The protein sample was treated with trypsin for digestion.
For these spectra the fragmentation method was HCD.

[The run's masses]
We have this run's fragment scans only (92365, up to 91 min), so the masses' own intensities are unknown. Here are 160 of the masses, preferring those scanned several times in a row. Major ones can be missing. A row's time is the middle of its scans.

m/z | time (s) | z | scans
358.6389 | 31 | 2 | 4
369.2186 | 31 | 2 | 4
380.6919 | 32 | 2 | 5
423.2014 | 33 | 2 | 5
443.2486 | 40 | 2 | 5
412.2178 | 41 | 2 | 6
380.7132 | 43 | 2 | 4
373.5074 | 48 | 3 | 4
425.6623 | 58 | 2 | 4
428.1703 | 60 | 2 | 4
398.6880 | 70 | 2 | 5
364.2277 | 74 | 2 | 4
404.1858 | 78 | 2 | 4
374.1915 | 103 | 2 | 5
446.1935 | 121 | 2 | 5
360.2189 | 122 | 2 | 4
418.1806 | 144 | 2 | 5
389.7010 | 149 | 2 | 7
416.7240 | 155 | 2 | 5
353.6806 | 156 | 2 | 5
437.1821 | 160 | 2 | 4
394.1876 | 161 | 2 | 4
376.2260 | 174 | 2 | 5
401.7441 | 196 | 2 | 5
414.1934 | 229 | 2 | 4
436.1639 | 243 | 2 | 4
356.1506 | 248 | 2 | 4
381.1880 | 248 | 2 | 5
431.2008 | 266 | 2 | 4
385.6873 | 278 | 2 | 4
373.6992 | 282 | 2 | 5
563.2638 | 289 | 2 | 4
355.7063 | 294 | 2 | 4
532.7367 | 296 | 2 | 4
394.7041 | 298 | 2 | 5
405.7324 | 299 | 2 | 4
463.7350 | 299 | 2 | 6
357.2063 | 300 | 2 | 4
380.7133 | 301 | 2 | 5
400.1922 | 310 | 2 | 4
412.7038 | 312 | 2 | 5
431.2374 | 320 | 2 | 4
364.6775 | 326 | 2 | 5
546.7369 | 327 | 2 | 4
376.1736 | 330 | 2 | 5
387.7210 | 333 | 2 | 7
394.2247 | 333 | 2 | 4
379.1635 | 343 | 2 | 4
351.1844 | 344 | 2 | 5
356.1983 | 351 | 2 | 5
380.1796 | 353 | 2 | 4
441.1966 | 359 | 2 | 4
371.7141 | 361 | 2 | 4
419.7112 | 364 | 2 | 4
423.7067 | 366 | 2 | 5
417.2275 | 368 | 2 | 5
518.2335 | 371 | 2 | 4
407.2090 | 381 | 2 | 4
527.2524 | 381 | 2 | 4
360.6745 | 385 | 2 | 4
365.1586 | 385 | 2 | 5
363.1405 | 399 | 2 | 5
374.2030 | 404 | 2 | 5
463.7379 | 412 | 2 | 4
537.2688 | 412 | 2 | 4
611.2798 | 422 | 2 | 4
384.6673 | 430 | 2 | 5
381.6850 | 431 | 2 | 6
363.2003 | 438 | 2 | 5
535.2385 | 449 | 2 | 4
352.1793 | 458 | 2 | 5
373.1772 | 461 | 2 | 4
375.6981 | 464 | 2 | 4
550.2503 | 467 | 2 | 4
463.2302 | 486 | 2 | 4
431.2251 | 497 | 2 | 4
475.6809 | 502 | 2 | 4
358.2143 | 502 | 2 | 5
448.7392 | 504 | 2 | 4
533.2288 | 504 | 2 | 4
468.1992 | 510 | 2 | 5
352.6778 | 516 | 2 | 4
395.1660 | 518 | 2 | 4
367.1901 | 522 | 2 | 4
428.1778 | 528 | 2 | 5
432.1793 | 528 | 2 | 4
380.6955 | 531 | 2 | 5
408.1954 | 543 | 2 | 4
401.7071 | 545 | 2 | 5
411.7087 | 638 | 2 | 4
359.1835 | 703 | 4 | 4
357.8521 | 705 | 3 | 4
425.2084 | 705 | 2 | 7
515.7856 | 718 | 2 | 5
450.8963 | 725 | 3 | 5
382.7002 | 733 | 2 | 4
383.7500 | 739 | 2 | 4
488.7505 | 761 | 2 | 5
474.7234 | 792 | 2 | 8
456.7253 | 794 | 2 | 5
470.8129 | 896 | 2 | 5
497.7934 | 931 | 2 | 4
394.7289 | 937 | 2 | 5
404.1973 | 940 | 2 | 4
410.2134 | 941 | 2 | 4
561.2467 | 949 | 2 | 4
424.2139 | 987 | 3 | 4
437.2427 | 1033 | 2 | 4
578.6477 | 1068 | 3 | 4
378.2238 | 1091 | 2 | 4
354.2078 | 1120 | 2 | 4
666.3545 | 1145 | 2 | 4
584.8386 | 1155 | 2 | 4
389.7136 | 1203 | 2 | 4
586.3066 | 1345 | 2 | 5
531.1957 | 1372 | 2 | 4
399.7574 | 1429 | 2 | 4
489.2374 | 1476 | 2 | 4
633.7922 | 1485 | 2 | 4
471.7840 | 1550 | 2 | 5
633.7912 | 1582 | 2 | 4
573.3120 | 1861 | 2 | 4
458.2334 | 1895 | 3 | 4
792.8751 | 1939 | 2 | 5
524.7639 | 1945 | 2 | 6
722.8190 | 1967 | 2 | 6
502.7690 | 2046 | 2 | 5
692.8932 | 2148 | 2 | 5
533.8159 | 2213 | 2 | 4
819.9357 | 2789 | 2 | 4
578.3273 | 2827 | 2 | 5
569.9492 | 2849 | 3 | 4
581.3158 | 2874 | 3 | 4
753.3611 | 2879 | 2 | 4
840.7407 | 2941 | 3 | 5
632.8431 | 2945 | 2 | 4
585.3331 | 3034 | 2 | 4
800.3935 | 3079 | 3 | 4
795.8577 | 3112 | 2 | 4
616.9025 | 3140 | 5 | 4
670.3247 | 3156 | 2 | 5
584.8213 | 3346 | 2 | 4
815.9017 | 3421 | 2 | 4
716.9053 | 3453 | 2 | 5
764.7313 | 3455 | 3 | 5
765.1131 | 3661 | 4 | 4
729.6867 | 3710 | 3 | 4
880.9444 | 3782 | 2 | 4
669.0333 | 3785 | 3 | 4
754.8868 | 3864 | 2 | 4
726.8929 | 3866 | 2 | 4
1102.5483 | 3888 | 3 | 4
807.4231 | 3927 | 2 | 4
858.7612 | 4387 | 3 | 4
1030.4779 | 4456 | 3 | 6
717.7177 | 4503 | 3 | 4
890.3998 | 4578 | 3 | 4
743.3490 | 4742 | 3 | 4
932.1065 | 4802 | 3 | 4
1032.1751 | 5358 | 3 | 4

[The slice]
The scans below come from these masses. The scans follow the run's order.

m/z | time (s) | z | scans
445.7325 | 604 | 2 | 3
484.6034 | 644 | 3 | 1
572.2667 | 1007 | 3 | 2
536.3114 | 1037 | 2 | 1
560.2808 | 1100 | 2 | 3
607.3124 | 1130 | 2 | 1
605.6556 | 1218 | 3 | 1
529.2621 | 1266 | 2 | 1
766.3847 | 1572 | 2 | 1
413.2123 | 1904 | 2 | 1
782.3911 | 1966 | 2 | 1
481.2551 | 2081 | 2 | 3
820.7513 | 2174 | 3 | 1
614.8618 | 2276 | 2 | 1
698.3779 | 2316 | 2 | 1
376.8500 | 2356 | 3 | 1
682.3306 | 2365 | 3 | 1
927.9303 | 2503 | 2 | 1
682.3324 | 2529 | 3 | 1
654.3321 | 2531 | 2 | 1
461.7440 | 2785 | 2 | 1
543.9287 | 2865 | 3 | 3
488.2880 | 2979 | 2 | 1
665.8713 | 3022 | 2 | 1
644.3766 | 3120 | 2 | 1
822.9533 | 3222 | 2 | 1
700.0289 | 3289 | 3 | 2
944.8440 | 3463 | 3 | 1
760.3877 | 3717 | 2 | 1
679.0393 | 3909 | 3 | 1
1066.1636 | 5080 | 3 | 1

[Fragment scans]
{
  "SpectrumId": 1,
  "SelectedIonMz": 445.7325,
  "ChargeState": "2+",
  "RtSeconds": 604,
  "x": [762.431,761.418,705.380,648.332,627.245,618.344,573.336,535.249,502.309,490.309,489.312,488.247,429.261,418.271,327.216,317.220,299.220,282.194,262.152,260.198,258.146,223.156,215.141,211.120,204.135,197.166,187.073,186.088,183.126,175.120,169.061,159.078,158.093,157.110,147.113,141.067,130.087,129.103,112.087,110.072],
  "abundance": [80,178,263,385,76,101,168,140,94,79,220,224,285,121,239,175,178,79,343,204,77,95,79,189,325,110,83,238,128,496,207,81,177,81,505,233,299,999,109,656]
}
Peptide: ANSEATLGK, 99%
Ion assignments:
- y1-H2O, 129.103
- y1-NH3, 130.087
- y1, 147.113
- a2, 158.093
- b2-NH3, 169.061
- b2, 186.088
- y2, 204.135
- y3, 317.220
- y4, 418.271
- y6, 618.344
- y7, 705.380

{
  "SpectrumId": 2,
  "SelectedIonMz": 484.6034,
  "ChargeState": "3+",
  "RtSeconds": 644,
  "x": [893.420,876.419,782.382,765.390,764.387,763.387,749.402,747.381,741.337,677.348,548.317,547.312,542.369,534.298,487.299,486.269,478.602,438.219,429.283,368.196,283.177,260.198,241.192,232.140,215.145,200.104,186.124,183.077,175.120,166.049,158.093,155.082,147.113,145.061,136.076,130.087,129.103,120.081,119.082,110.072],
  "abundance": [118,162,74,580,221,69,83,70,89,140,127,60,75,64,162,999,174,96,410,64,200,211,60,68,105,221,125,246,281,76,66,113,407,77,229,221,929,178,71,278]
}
Peptide: QGAKPGEGGQLPGKK, 90%
Ion assignments:
- y1-H2O, 129.103
- y1-NH3, 130.087
- y1, 147.113
- a2, 158.093
- y4(2+), 215.145
- internal KPG, 283.177
- b4-NH3, 368.196
- y4, 429.283
- p-H2O(3+), 478.602
- y11(2+), 534.298
- y5, 542.369
- b9, 782.382
- b10-NH3, 893.420

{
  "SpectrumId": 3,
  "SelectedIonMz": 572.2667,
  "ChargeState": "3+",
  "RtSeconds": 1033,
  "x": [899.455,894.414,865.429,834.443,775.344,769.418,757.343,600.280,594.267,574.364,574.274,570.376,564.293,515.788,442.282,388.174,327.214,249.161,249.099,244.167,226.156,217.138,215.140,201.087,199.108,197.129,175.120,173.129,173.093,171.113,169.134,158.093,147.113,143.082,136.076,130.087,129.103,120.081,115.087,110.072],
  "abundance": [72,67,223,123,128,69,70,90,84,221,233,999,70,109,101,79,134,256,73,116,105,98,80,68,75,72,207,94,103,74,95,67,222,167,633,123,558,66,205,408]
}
Peptide: AAEMLAYAHDTQHEK, 90%
Ion assignments:
- imm(H), 110.072
- a2, 115.087
- y1-H2O, 129.103
- y1-NH3, 130.087
- imm(Y), 136.076
- b2, 143.082
- y1, 147.113
- y10(2+), 600.280
- y6, 757.343
- y7, 894.414

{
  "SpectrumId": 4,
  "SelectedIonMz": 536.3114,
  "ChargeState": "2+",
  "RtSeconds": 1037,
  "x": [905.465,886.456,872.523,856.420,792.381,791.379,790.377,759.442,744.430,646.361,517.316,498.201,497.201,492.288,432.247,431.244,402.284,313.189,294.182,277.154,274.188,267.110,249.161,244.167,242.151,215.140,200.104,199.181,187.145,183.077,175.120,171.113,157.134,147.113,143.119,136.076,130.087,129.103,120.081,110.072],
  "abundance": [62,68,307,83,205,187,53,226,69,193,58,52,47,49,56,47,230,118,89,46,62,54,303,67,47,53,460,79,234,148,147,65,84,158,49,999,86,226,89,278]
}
Peptide: AQLIEDVRK, 99%
Ion assignments:
- y1-H2O, 129.103
- y1-NH3, 130.087
- y1, 147.113
- b2-NH3, 183.077
- b2, 200.104
- b3, 313.189
- y3, 402.284
- y4, 517.316
- y5, 646.361
- y6, 759.442
- y7, 872.523

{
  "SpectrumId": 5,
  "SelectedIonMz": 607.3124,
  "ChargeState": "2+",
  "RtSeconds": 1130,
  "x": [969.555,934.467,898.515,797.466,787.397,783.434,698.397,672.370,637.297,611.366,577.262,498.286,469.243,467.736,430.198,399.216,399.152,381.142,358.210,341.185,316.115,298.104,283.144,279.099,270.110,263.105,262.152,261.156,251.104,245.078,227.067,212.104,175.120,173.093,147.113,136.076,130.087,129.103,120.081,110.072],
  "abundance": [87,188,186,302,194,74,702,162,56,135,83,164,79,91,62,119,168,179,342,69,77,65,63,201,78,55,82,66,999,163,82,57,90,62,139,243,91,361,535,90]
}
Peptide: EDATVSIVHSR, 50%; EDATVTVVHSR, 50%
Another sequence also explains some of the peaks.
Ion assignments (first sequence):
- imm(H), 110.072
- internal AT, 173.093
- y1, 175.120
- b2-H2O, 227.067
- b2, 245.078
- y2, 262.152
- b3-H2O, 298.104
- b3, 316.115
- b4-H2O, 399.152
- y3, 399.216
- b9-H2O(2+), 467.736
- y4, 498.286
- y5, 611.366
- y6, 698.397
- y7, 797.466
- y8, 898.515
- b9-H2O, 934.467
- y9, 969.555

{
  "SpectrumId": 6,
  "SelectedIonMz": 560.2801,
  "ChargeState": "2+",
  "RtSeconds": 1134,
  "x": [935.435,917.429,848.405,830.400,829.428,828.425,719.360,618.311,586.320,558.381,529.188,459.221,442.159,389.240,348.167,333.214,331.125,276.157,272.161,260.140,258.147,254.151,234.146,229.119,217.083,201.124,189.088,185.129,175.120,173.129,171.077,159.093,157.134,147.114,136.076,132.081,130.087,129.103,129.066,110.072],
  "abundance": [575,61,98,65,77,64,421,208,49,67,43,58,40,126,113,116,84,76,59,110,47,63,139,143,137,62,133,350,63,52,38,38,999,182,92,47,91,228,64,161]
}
Peptide: ALSETGGDLEK, 99%
Ion assignments:
- y1-H2O, 129.103
- y1-NH3, 130.087
- y1, 147.114
- a2, 157.134
- internal LS-CO, 173.129
- b2, 185.129
- internal SE-CO, 189.088
- internal LS, 201.124
- internal SE, 217.083
- internal DL, 229.119
- b3-H2O, 254.151
- y2-H2O, 258.147
- b3, 272.161
- y2, 276.157
- internal TGGD, 331.125
- y3, 389.240
- y9-H2O(2+), 459.221
- y6, 618.311
- y7, 719.360
- y8-H2O, 830.400
- y8, 848.405
- y9-H2O, 917.429
- y9, 935.435

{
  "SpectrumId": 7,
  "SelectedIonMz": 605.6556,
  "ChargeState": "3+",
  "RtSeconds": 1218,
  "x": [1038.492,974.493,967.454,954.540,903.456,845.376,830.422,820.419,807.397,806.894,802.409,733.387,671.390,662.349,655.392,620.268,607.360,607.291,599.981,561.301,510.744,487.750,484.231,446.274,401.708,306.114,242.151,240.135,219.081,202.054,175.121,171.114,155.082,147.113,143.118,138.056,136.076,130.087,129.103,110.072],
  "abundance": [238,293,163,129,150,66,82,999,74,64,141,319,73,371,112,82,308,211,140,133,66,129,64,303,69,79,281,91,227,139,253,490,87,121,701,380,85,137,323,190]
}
Peptide: RLSSINVENVEENRR, 60%
Ion assignments:
- y1, 175.121
- y6(2+), 401.708
- p-NH3(3+), 599.981
- b6, 671.390
- y6, 802.409
Probable second peptide in the scan: AVAM(ox)SATDGLTR, charge 2, m/z 604.80; its peaks: b2 171.114, b3 242.151, y4 446.274, y5 561.301, y6 662.349, y7 733.387, y8 820.419, y9 967.454, y10 1038.492

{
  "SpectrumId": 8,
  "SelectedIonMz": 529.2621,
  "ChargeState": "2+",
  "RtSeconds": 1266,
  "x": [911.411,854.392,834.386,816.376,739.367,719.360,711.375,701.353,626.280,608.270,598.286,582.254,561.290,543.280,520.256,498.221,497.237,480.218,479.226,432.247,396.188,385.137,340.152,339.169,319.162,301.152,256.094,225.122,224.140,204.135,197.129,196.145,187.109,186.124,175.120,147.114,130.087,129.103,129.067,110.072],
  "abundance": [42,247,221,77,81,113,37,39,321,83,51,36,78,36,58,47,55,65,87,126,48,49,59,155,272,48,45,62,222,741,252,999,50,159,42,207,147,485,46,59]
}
Peptide: QLDGPDDIGK, 55%; QLDGPDIDGK, 30%
Two adjacent residues could be the other way round.
Ion assignments (first sequence):
- y1-H2O, 129.103
- y1-NH3, 130.087
- y1, 147.114
- y2-H2O, 186.124
- y2-NH3, 187.109
- y2, 204.135
- b2-H2O, 224.140
- b2-NH3, 225.122
- b3-H2O, 339.169
- b3-NH3, 340.152
- internal DGPD, 385.137
- b4-H2O, 396.188
- y4, 432.247
- internal PDDIG, 498.221
- p-H2O(2+), 520.256
- a6, 598.286
- b6-H2O, 608.270
- b6, 626.280
- y7, 701.353
- y8, 816.376
- b8, 854.392
- b9, 911.411

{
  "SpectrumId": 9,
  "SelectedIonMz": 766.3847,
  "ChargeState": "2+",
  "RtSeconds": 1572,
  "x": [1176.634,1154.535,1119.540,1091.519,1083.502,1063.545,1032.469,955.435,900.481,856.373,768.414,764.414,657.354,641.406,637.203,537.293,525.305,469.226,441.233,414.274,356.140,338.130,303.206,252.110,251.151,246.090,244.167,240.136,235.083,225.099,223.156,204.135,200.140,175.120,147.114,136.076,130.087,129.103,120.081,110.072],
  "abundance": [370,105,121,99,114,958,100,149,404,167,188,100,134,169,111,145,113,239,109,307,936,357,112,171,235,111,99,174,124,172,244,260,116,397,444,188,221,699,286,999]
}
Peptide: MSHIYGSDVQGPIK, 99%
Ion assignments:
- imm(H), 110.072
- y1-H2O, 129.103
- y1-NH3, 130.087
- imm(Y), 136.076
- y1, 147.114
- internal HI-CO, 223.156
- internal SH, 225.099
- internal HI, 251.151
- b3-H2O, 338.130
- b3, 356.140
- y4, 414.274
- a4, 441.233
- b4, 469.226
- y5-NH3, 525.305
- y6, 641.406
- y12(2+), 657.354
- y9, 900.481
- y10, 1063.545
- y11, 1176.634

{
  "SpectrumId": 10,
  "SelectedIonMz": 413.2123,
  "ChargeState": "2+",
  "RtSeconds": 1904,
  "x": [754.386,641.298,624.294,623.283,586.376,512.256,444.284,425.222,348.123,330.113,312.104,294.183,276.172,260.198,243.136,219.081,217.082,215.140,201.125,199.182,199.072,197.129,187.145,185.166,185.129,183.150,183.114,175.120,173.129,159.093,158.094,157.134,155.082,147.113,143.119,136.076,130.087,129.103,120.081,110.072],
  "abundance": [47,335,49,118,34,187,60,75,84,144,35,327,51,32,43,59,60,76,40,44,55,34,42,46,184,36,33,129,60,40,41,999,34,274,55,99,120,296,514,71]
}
Peptide: ALESMFK, 99%
Ion assignments:
- imm(F), 120.081
- y1-H2O, 129.103
- y1-NH3, 130.087
- y1, 147.113
- a2, 157.134
- b2, 185.129
- internal ES-H2O, 199.072
- internal LE-CO, 215.140
- internal ES, 217.082
- internal SM, 219.081
- internal LE, 243.136
- y2-H2O, 276.172
- y2, 294.183
- internal ESM-H2O, 330.113
- internal ESM, 348.123
- y3, 425.222
- y4, 512.256
- y5-H2O, 623.283
- y5, 641.298
- y6, 754.386

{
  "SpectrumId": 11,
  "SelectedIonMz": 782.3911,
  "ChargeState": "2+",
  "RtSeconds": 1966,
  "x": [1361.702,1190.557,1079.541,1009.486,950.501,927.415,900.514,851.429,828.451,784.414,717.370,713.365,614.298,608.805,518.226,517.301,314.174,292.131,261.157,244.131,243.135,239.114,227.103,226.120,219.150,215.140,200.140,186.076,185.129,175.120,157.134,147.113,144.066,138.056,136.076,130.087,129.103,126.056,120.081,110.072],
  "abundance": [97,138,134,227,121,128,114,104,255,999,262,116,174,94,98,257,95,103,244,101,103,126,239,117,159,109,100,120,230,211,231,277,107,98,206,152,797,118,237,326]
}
Peptide: FVTHEVSFQDINK, 99%
Ion assignments:
- imm(H), 110.072
- imm(F), 120.081
- y1-H2O, 129.103
- y1-NH3, 130.087
- y1, 147.113
- a2, 219.150
- y2-NH3, 244.131
- y2, 261.157
- y10(2+), 608.805
- b5, 614.298
- b6, 713.365
- y7, 851.429
- y8, 950.501
- y9, 1079.541
- b10, 1190.557

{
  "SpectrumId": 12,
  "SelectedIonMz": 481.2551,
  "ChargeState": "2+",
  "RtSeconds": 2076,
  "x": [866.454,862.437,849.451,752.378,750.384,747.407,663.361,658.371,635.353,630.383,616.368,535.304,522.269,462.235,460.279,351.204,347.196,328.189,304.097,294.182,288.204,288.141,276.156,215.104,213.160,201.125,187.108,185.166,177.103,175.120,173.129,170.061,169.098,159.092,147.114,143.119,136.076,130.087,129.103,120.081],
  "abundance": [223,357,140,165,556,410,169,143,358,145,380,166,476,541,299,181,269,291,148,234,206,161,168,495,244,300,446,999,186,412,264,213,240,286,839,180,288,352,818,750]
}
Peptide: VDMGVLAEK, 99%
Ion assignments:
- y1-H2O, 129.103
- y1-NH3, 130.087
- y1, 147.114
- a2, 187.108
- b2, 215.104
- y2, 276.156
- internal MGV, 288.141
- internal DMG, 304.097
- y3, 347.196
- y4, 460.279
- y6, 616.368
- y7, 747.407
- y8, 862.437

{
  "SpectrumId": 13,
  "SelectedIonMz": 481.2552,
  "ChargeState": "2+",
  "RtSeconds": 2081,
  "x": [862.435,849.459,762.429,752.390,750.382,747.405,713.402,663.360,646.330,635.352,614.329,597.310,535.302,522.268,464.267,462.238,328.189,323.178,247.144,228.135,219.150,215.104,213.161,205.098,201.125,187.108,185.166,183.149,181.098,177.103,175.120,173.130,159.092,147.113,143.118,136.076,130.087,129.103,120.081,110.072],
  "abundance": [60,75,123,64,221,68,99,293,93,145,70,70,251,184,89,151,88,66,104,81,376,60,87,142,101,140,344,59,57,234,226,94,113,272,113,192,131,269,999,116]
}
The same precursor as scan 12 and at about the same time. The peaks in common include scan 12's b2, y1, y7 and y8.
Peptide: VDMGVLAEK, 90%
Ion assignments:
- y1-H2O, 129.103
- y1-NH3, 130.087
- y1, 147.113
- a2, 187.108
- b2, 215.104
- b6-H2O, 597.310
- y7, 747.405
- y8, 862.435

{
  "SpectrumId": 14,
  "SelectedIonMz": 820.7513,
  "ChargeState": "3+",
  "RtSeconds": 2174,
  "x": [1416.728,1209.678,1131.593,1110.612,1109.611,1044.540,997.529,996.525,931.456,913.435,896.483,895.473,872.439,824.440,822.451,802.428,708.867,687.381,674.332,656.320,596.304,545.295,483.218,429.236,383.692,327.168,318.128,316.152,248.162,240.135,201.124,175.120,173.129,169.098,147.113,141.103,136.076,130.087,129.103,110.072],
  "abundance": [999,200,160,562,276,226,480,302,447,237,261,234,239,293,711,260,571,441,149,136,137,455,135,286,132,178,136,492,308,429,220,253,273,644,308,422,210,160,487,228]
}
Peptide: PAASSSITSEIPSTSIEKEPAETK, 45%; PAASSSITSEIPSTSLEKEPAETK, 45%
The I/L forms fit the peaks equally well.
Ion assignments (first sequence):
- y1-H2O, 129.103
- y1-NH3, 130.087
- a2, 141.103
- y1, 147.113
- b2, 169.098
- internal SI-CO, 173.129
- internal SI, 201.124
- b3, 240.135
- y2, 248.162
- b4, 327.168
- b6-H2O, 483.218
- y5, 545.295
- b7-H2O, 596.304
- y6, 674.332
- y13(2+), 708.867
- y7, 802.428
- b10-H2O, 913.435
- y10, 1131.593
- y13, 1416.728

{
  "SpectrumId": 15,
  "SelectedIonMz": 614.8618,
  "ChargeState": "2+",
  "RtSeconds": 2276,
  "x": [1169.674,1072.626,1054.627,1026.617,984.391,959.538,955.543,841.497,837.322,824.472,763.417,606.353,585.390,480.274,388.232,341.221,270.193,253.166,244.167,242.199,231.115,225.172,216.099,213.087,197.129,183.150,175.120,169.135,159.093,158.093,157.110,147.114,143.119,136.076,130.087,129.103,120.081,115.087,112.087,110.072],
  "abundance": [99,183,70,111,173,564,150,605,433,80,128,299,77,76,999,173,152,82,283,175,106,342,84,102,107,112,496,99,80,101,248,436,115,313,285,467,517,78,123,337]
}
Peptide: RIPVFLDGGVR, 75%; RLPVFLDGGVR, 25%
The I/L forms fit the peaks equally well.
Ion assignments (first sequence):
- imm(R-NH3), 112.087
- imm(F), 120.081
- y1-H2O, 157.110
- y1-NH3, 158.093
- internal PV-CO, 169.135
- y1, 175.120
- internal PV, 197.129
- a2, 242.199
- b2-NH3, 253.166
- b2, 270.193
- y4, 388.232
- y9(2+), 480.274
- p-NH3(2+), 606.353
- y7, 763.417
- b7-NH3, 824.472
- b7, 841.497
- b9, 955.543
- y9, 959.538
- a10, 1026.617
- b10, 1054.627
- y10, 1072.626

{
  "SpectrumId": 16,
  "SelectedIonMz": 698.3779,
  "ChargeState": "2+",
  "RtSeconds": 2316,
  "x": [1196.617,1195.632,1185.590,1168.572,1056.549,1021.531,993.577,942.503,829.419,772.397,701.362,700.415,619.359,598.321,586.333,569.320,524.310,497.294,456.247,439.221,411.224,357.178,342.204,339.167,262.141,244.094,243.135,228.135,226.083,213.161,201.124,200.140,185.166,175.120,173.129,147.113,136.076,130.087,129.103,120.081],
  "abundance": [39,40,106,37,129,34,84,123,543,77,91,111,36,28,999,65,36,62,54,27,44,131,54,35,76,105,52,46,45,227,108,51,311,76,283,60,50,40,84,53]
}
Peptide: SLSDPSHLALIDK, 90%
Ion assignments:
- y1-H2O, 129.103
- y1-NH3, 130.087
- y1, 147.113
- a2, 173.129
- b2, 201.124
- y2, 262.141
- y9(2+), 497.294
- y11(2+), 598.321
- y9, 993.577
- b10, 1021.531
- y11, 1195.632
Probable second peptide in the scan: VLENLGADPSNIR, charge 2, m/z 699.37; its peaks: y1 175.120, b2 213.161, b3 342.204, b4 456.247, y5 586.333, y6 701.362, y7 772.397, y8 829.419, y9 942.503, y10 1056.549, y11 1185.590

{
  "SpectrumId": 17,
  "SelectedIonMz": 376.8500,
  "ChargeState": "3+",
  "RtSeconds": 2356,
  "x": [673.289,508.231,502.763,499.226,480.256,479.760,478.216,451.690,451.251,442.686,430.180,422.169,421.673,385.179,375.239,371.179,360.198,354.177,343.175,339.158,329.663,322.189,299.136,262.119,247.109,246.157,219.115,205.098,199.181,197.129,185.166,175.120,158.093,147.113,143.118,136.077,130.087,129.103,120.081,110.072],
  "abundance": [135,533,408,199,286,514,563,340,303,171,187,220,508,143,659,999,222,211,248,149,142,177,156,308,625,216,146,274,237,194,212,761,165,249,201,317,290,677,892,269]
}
Peptide: LIVEFENAR and a calcium ion in place of two protons (+37.947 Da), position not fixed by the fragments, 90%
Ion assignments:
- imm(F), 120.081
- y1-NH3, 158.093
- y1, 175.120
- a2, 199.181
- y2, 246.157
- y8(3+), 339.158
- y3-NH3, 343.175
- y3, 360.198
- p-NH3(3+), 371.179
- y7-H2O(2+), 442.686
- y7(2+), 451.690
- y8-H2O(2+), 499.226
- y8(2+), 508.231

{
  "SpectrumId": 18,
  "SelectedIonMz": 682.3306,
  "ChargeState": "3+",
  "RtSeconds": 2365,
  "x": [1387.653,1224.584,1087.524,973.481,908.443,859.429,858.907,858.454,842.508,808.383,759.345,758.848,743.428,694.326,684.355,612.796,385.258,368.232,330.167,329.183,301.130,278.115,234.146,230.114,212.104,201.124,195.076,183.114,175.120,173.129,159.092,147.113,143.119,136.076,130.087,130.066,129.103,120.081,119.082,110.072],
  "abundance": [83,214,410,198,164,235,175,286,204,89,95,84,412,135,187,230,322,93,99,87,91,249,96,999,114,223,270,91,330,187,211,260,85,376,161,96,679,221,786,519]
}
Peptide: TQVTVEYHNDN(deam)GAMVPLR, 75%; TQVTVEYHNDN(deam)GAMVPIR, 25%
The I/L forms fit the peaks equally well.
Ion assignments (first sequence):
- imm(H), 110.072
- imm(Y), 136.076
- internal VT-CO, 173.129
- y1, 175.120
- internal VT-H2O, 183.114
- internal VT, 201.124
- b2-H2O, 212.104
- b2, 230.114
- internal YH, 301.130
- b3, 329.183
- internal TVE, 330.167
- y3-NH3, 368.232
- y3, 385.258
- y11(2+), 612.796
- y12(2+), 694.326
- y7, 743.428
- y13(2+), 758.848
- y13(2+) M+1, 759.345
- y14(2+), 808.383
- y8, 858.454
- y15(2+), 858.907
- y16(2+), 908.443
- y9, 973.481
- y10, 1087.524
- y11, 1224.584
- y12, 1387.653

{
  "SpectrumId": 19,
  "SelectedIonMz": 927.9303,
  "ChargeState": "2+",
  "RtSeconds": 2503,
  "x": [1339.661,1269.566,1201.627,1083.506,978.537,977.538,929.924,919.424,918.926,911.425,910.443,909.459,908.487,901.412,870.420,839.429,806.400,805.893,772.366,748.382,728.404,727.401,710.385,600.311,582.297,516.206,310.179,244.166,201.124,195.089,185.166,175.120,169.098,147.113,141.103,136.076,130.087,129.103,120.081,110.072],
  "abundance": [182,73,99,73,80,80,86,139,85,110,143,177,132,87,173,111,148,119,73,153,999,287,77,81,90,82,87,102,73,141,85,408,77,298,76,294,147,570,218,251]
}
Peptide: DEDRPVLEEGEFYTR, 99%
Ion assignments:
- imm(F), 120.081
- imm(Y), 136.076
- y1, 175.120
- b4, 516.206
- y12(2+), 748.382
- y6, 772.366
- y13(2+), 805.893
- y13(2+) M+1, 806.400
- y14(2+), 870.420
- y7, 901.412
- p-H2O(2+), 918.926
- p-NH3(2+), 919.424
- b9, 1083.506
- b11, 1269.566
- y11, 1339.661

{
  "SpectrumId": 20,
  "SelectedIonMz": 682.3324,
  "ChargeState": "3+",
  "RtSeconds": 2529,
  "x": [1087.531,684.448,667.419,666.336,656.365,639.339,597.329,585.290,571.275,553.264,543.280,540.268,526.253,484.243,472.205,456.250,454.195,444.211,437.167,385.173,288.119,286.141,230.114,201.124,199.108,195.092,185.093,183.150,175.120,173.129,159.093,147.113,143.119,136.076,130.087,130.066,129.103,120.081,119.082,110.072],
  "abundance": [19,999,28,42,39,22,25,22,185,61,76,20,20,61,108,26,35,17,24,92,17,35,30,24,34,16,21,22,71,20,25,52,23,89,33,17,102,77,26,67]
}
Peptide: not identified

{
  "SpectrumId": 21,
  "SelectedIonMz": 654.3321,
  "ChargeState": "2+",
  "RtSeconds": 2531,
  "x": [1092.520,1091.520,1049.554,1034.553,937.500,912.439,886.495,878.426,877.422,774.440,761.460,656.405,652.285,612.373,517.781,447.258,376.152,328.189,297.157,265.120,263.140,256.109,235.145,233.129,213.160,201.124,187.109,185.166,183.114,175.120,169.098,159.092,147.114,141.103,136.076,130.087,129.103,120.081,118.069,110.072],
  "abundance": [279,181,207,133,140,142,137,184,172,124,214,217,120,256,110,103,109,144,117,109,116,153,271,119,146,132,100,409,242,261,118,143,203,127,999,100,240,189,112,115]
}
Peptide: PAQVYTGVWMR, 55%
Ion assignments:
- imm(Y), 136.076
- a2, 141.103
- imm(W), 159.092
- b2, 169.098
- y1, 175.120
- b3, 297.157
- y7, 912.439

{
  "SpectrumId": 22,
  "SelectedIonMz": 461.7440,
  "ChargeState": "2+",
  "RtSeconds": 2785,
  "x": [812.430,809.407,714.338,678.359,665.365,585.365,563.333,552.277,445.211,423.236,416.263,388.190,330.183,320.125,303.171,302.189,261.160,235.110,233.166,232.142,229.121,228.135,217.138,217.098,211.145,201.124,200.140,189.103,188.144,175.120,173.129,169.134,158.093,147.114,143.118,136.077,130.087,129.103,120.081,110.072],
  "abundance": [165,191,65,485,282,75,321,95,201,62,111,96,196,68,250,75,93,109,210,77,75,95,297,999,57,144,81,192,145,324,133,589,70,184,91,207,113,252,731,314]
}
Peptide: IMDFGLAR, 50%; LMDFGLAR, 50%
The I/L forms fit the peaks equally well.
Ion assignments (first sequence):
- imm(F), 120.081
- y1-NH3, 158.093
- y1, 175.120
- a2, 217.138
- internal DFG, 320.125
- y4, 416.263
- y5, 563.333
- y6, 678.359
- y7, 809.407

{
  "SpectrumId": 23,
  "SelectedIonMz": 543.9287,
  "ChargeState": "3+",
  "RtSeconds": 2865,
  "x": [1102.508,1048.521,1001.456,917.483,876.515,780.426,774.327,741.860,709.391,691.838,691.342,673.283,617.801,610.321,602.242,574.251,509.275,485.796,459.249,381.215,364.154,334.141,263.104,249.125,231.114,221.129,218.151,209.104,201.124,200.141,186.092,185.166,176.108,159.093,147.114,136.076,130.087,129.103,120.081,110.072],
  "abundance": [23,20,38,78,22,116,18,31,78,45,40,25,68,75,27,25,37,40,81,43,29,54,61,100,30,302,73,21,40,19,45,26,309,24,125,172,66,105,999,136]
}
Peptide: FTFDAMHAVTGAYAK, 99%
Ion assignments:
- imm(H), 110.072
- imm(F), 120.081
- y1-H2O, 129.103
- y1-NH3, 130.087
- imm(Y), 136.076
- y1, 147.114
- y2-H2O, 200.141
- y2-NH3, 201.124
- internal HA, 209.104
- y2, 218.151
- a2, 221.129
- b2-H2O, 231.114
- b2, 249.125
- internal FD, 263.104
- internal FDA, 334.141
- internal TFD, 364.154
- y3, 381.215
- y9(2+), 459.249
- y5, 509.275
- y6, 610.321
- y12(2+), 617.801
- y13(2+), 691.342
- y13(2+) M+1, 691.838
- y7, 709.391
- y14(2+), 741.860
- y8, 780.426
- y9, 917.483
- y10, 1048.521

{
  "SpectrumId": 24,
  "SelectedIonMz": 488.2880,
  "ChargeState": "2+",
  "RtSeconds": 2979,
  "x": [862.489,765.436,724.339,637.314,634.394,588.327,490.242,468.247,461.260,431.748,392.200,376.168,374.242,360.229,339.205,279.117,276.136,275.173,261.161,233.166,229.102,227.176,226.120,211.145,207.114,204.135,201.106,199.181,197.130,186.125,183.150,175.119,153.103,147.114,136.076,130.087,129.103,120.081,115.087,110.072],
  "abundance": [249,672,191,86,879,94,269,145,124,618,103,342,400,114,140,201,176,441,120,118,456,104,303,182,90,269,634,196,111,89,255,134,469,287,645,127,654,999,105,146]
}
Peptide: IPMFIVAGK, 99%
Ion assignments:
- imm(F), 120.081
- y1-H2O, 129.103
- y1-NH3, 130.087
- y1, 147.114
- a2, 183.150
- y2-H2O, 186.125
- internal PM-CO, 201.106
- y2, 204.135
- b2, 211.145
- internal PM, 229.102
- internal FI-CO, 233.166
- internal FI, 261.161
- y3, 275.173
- internal MF, 279.117
- internal FIV, 360.229
- y4, 374.242
- internal PMF, 376.168
- internal MFI, 392.200
- y8(2+), 431.748
- internal PMFIV, 588.327
- y6, 634.394
- y7, 765.436
- y8, 862.489

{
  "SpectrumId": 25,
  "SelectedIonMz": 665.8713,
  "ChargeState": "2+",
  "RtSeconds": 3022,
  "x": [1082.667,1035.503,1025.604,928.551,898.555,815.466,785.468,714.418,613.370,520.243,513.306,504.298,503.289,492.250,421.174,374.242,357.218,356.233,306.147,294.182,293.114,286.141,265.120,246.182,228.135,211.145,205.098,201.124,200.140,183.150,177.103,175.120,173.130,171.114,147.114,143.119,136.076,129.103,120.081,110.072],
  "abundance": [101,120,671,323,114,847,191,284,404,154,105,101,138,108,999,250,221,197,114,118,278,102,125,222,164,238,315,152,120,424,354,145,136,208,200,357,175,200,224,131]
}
Peptide: GFTPLTTPEIVR, 99%
Ion assignments:
- imm(F), 120.081
- y1, 175.120
- a2, 177.103
- b2, 205.098
- b3, 306.147
- y9-H2O(2+), 504.298
- y9(2+), 513.306
- y5, 613.370
- y6, 714.418
- y7, 815.466
- y8, 928.551
- y9, 1025.604

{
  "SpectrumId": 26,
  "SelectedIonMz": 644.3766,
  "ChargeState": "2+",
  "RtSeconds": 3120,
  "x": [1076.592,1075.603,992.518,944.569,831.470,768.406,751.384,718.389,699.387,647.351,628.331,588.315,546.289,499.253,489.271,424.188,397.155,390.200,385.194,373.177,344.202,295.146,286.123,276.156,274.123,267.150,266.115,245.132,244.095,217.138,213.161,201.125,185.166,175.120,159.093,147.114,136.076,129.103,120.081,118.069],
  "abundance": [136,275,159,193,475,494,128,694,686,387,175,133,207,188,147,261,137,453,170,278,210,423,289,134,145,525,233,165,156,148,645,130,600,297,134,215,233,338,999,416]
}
Peptide: LVMLLAGSQSIR, 80%; LVMLLAGTNSIR, 10%
Another sequence also explains some of the peaks.
Ion assignments (first sequence):
- y1, 175.120
- a2, 185.166
- b2, 213.161
- b3, 344.202
- y6, 647.351
- y7, 718.389
- y8, 831.470
- y10, 1075.603

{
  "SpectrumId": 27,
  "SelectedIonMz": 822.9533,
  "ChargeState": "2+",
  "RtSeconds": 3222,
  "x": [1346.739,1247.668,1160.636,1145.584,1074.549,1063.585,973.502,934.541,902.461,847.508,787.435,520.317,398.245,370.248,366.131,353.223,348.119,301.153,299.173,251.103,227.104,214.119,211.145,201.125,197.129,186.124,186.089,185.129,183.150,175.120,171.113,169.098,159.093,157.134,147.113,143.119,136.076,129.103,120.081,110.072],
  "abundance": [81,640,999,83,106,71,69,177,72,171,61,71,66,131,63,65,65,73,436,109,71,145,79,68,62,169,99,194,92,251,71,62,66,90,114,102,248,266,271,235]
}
Peptide: LANVSPESPVYLSLR, 99%
Ion assignments:
- imm(Y), 136.076
- a2, 157.134
- y1, 175.120
- b2, 185.129
- internal AN, 186.089
- internal NV-CO, 186.124
- internal PV, 197.129
- internal LS, 201.125
- internal NV, 214.119
- internal PE, 227.104
- b3, 299.173
- internal NVS, 301.153
- a4, 370.248
- b4, 398.245
- y7, 847.508
- y8, 934.541
- y9, 1063.585
- y10, 1160.636
- y11, 1247.668
- y12, 1346.739
Probable second peptide in the scan: DYSMATADVVDAEVR, charge 2, m/z 821.38; its peaks: b3 366.131, y7 787.435, y8 902.461, y9 973.502, y10 1074.549, y11 1145.584

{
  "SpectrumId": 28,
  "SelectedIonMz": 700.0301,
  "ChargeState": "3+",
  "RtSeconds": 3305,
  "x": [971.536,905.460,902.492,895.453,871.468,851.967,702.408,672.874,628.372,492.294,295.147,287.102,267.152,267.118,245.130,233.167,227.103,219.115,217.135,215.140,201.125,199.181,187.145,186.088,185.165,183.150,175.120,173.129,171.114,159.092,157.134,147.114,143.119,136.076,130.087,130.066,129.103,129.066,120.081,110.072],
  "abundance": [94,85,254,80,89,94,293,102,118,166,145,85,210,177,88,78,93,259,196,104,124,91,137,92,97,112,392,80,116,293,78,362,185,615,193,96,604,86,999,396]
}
Peptide: YMTGTSIFVDGAQSLVRPR, 85%
Ion assignments:
- imm(F), 120.081
- imm(Y), 136.076
- y1, 175.120
- a2, 267.118
- y9(2+), 492.294
- y12(2+), 672.874
- y16(2+), 851.967
- y17(2+), 902.492

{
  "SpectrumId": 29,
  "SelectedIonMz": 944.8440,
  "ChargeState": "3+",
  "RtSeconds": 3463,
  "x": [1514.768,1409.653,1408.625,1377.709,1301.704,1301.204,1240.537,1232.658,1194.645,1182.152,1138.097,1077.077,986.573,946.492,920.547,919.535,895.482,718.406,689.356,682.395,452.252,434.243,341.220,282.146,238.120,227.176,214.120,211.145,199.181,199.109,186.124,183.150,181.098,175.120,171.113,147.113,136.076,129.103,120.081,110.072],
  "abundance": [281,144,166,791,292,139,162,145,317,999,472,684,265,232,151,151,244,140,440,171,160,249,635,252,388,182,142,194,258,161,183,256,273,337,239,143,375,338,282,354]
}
Peptide: LGPTTPLPDLVTIHPPKEEDELRPPA, 90%
Ion assignments:
- imm(H), 110.072
- b2, 171.113
- b5-H2O, 452.252
- y6, 682.395
- y12(2+), 689.356
- y19(2+), 1077.077
- y21(2+), 1182.152
- y22(2+), 1232.658
- y12, 1377.709
- y13, 1514.768

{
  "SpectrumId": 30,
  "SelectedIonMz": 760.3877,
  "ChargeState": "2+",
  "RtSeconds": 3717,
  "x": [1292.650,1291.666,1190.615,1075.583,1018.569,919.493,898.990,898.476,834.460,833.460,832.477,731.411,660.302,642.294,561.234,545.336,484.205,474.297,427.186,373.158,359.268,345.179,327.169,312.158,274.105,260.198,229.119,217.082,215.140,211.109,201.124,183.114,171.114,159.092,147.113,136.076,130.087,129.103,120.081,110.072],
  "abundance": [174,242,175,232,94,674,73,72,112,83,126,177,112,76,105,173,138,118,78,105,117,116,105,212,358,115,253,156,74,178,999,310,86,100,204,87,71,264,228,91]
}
Peptide: EVTDGVSTWADVLK, 95%; EVTDGLSSWADVLK, 5%
Another sequence also explains some of the peaks.
Ion assignments (first sequence):
- y1-H2O, 129.103
- y1-NH3, 130.087
- y1, 147.113
- imm(W), 159.092
- a2, 201.124
- b2-H2O, 211.109
- internal TD, 217.082
- b2, 229.119
- y2, 260.198
- internal TDG, 274.105
- b3-H2O, 312.158
- internal GVST, 345.179
- y3, 359.268
- b4-H2O, 427.186
- y4, 474.297
- b5-H2O, 484.205
- y5, 545.336
- y6, 731.411
- y8, 919.493
- y9, 1018.569
- y10, 1075.583
- y11, 1190.615
- y12, 1291.666

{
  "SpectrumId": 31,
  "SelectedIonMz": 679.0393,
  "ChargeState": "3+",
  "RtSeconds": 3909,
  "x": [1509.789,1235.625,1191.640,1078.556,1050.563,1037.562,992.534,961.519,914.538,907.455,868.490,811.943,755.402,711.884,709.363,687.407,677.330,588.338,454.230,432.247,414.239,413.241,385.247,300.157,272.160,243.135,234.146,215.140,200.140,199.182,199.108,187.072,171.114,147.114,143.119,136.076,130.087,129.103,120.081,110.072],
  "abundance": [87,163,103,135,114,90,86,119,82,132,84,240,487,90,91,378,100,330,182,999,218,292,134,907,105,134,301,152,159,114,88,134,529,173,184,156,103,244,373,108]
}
Peptide: no reliable match

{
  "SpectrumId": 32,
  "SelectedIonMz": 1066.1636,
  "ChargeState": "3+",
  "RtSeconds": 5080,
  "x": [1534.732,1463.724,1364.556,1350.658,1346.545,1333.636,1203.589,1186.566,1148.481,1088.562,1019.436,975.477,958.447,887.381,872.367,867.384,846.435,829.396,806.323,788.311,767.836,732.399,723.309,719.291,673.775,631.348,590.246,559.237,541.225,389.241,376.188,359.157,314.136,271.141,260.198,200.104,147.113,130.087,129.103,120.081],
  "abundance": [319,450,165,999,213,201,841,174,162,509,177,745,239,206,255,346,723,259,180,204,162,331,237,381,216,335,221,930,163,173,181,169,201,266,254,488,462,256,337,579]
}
Peptide: DKDAEPSEFEESVAQALFDLENTNQELK, 99%
Ion assignments:
- imm(F), 120.081
- y1-H2O, 129.103
- y1-NH3, 130.087
- y1, 147.113
- internal AQ, 200.104
- y2, 260.198
- internal AQA, 271.141
- internal EPS, 314.136
- b3, 359.157
- internal LFD, 376.188
- y3, 389.241
- b5-H2O, 541.225
- b5, 559.237
- internal PSEFE, 590.246
- y5, 631.348
- b12-H2O(2+), 673.775
- internal PSEFEE, 719.291
- b13-H2O(2+), 723.309
- b14(2+), 767.836
- y7, 846.435
- b16(2+), 867.384
- b8, 872.367
- y8-NH3, 958.447
- y8, 975.477
- b9, 1019.436
- y9, 1088.562
- b10, 1148.481
- y10-NH3, 1186.566
- y10, 1203.589
- y11-NH3, 1333.636
- b12-H2O, 1346.545
- y11, 1350.658
- b12, 1364.556

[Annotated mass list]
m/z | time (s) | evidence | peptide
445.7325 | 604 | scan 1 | ANSEATLGK
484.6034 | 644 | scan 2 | QGAKPGEGGQLPGKK
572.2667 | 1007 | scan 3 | AAEMLAYAHDTQHEK
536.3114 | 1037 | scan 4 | AQLIEDVRK
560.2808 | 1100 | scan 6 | ALSETGGDLEK
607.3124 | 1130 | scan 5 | EDATVSIVHSR (uncertain)
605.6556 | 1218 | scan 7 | RLSSINVENVEENRR (uncertain)
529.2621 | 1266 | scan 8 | QLDGPDDIGK (uncertain)
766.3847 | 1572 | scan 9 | MSHIYGSDVQGPIK
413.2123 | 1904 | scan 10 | ALESMFK
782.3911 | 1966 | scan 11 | FVTHEVSFQDINK
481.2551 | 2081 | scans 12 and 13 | VDMGVLAEK
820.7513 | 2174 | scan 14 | PAASSSITSEIPSTSIEKEPAETK (I or L uncertain)
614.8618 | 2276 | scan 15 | RIPVFLDGGVR (I or L uncertain)
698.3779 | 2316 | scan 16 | SLSDPSHLALIDK
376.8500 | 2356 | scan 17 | LIVEFENAR with a calcium ion in place of two protons (+37.947 Da) (unlocalised)
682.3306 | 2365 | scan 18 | TQVTVEYHNDN(deam)GAMVPLR (I or L uncertain)
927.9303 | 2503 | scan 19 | DEDRPVLEEGEFYTR
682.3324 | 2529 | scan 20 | unknown
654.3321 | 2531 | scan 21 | PAQVYTGVWMR (uncertain)
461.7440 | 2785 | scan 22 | IMDFGLAR (I or L uncertain)
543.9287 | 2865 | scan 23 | FTFDAMHAVTGAYAK
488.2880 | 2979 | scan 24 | IPMFIVAGK
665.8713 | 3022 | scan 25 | GFTPLTTPEIVR
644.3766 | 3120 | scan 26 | LVMLLAGSQSIR (uncertain)
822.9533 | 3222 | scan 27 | LANVSPESPVYLSLR
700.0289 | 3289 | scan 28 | YMTGTSIFVDGAQSLVRPR
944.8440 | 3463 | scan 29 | LGPTTPLPDLVTIHPPKEEDELRPPA
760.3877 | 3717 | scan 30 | EVTDGVSTWADVLK
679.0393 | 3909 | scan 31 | unknown
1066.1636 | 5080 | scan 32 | DKDAEPSEFEESVAQALFDLENTNQELK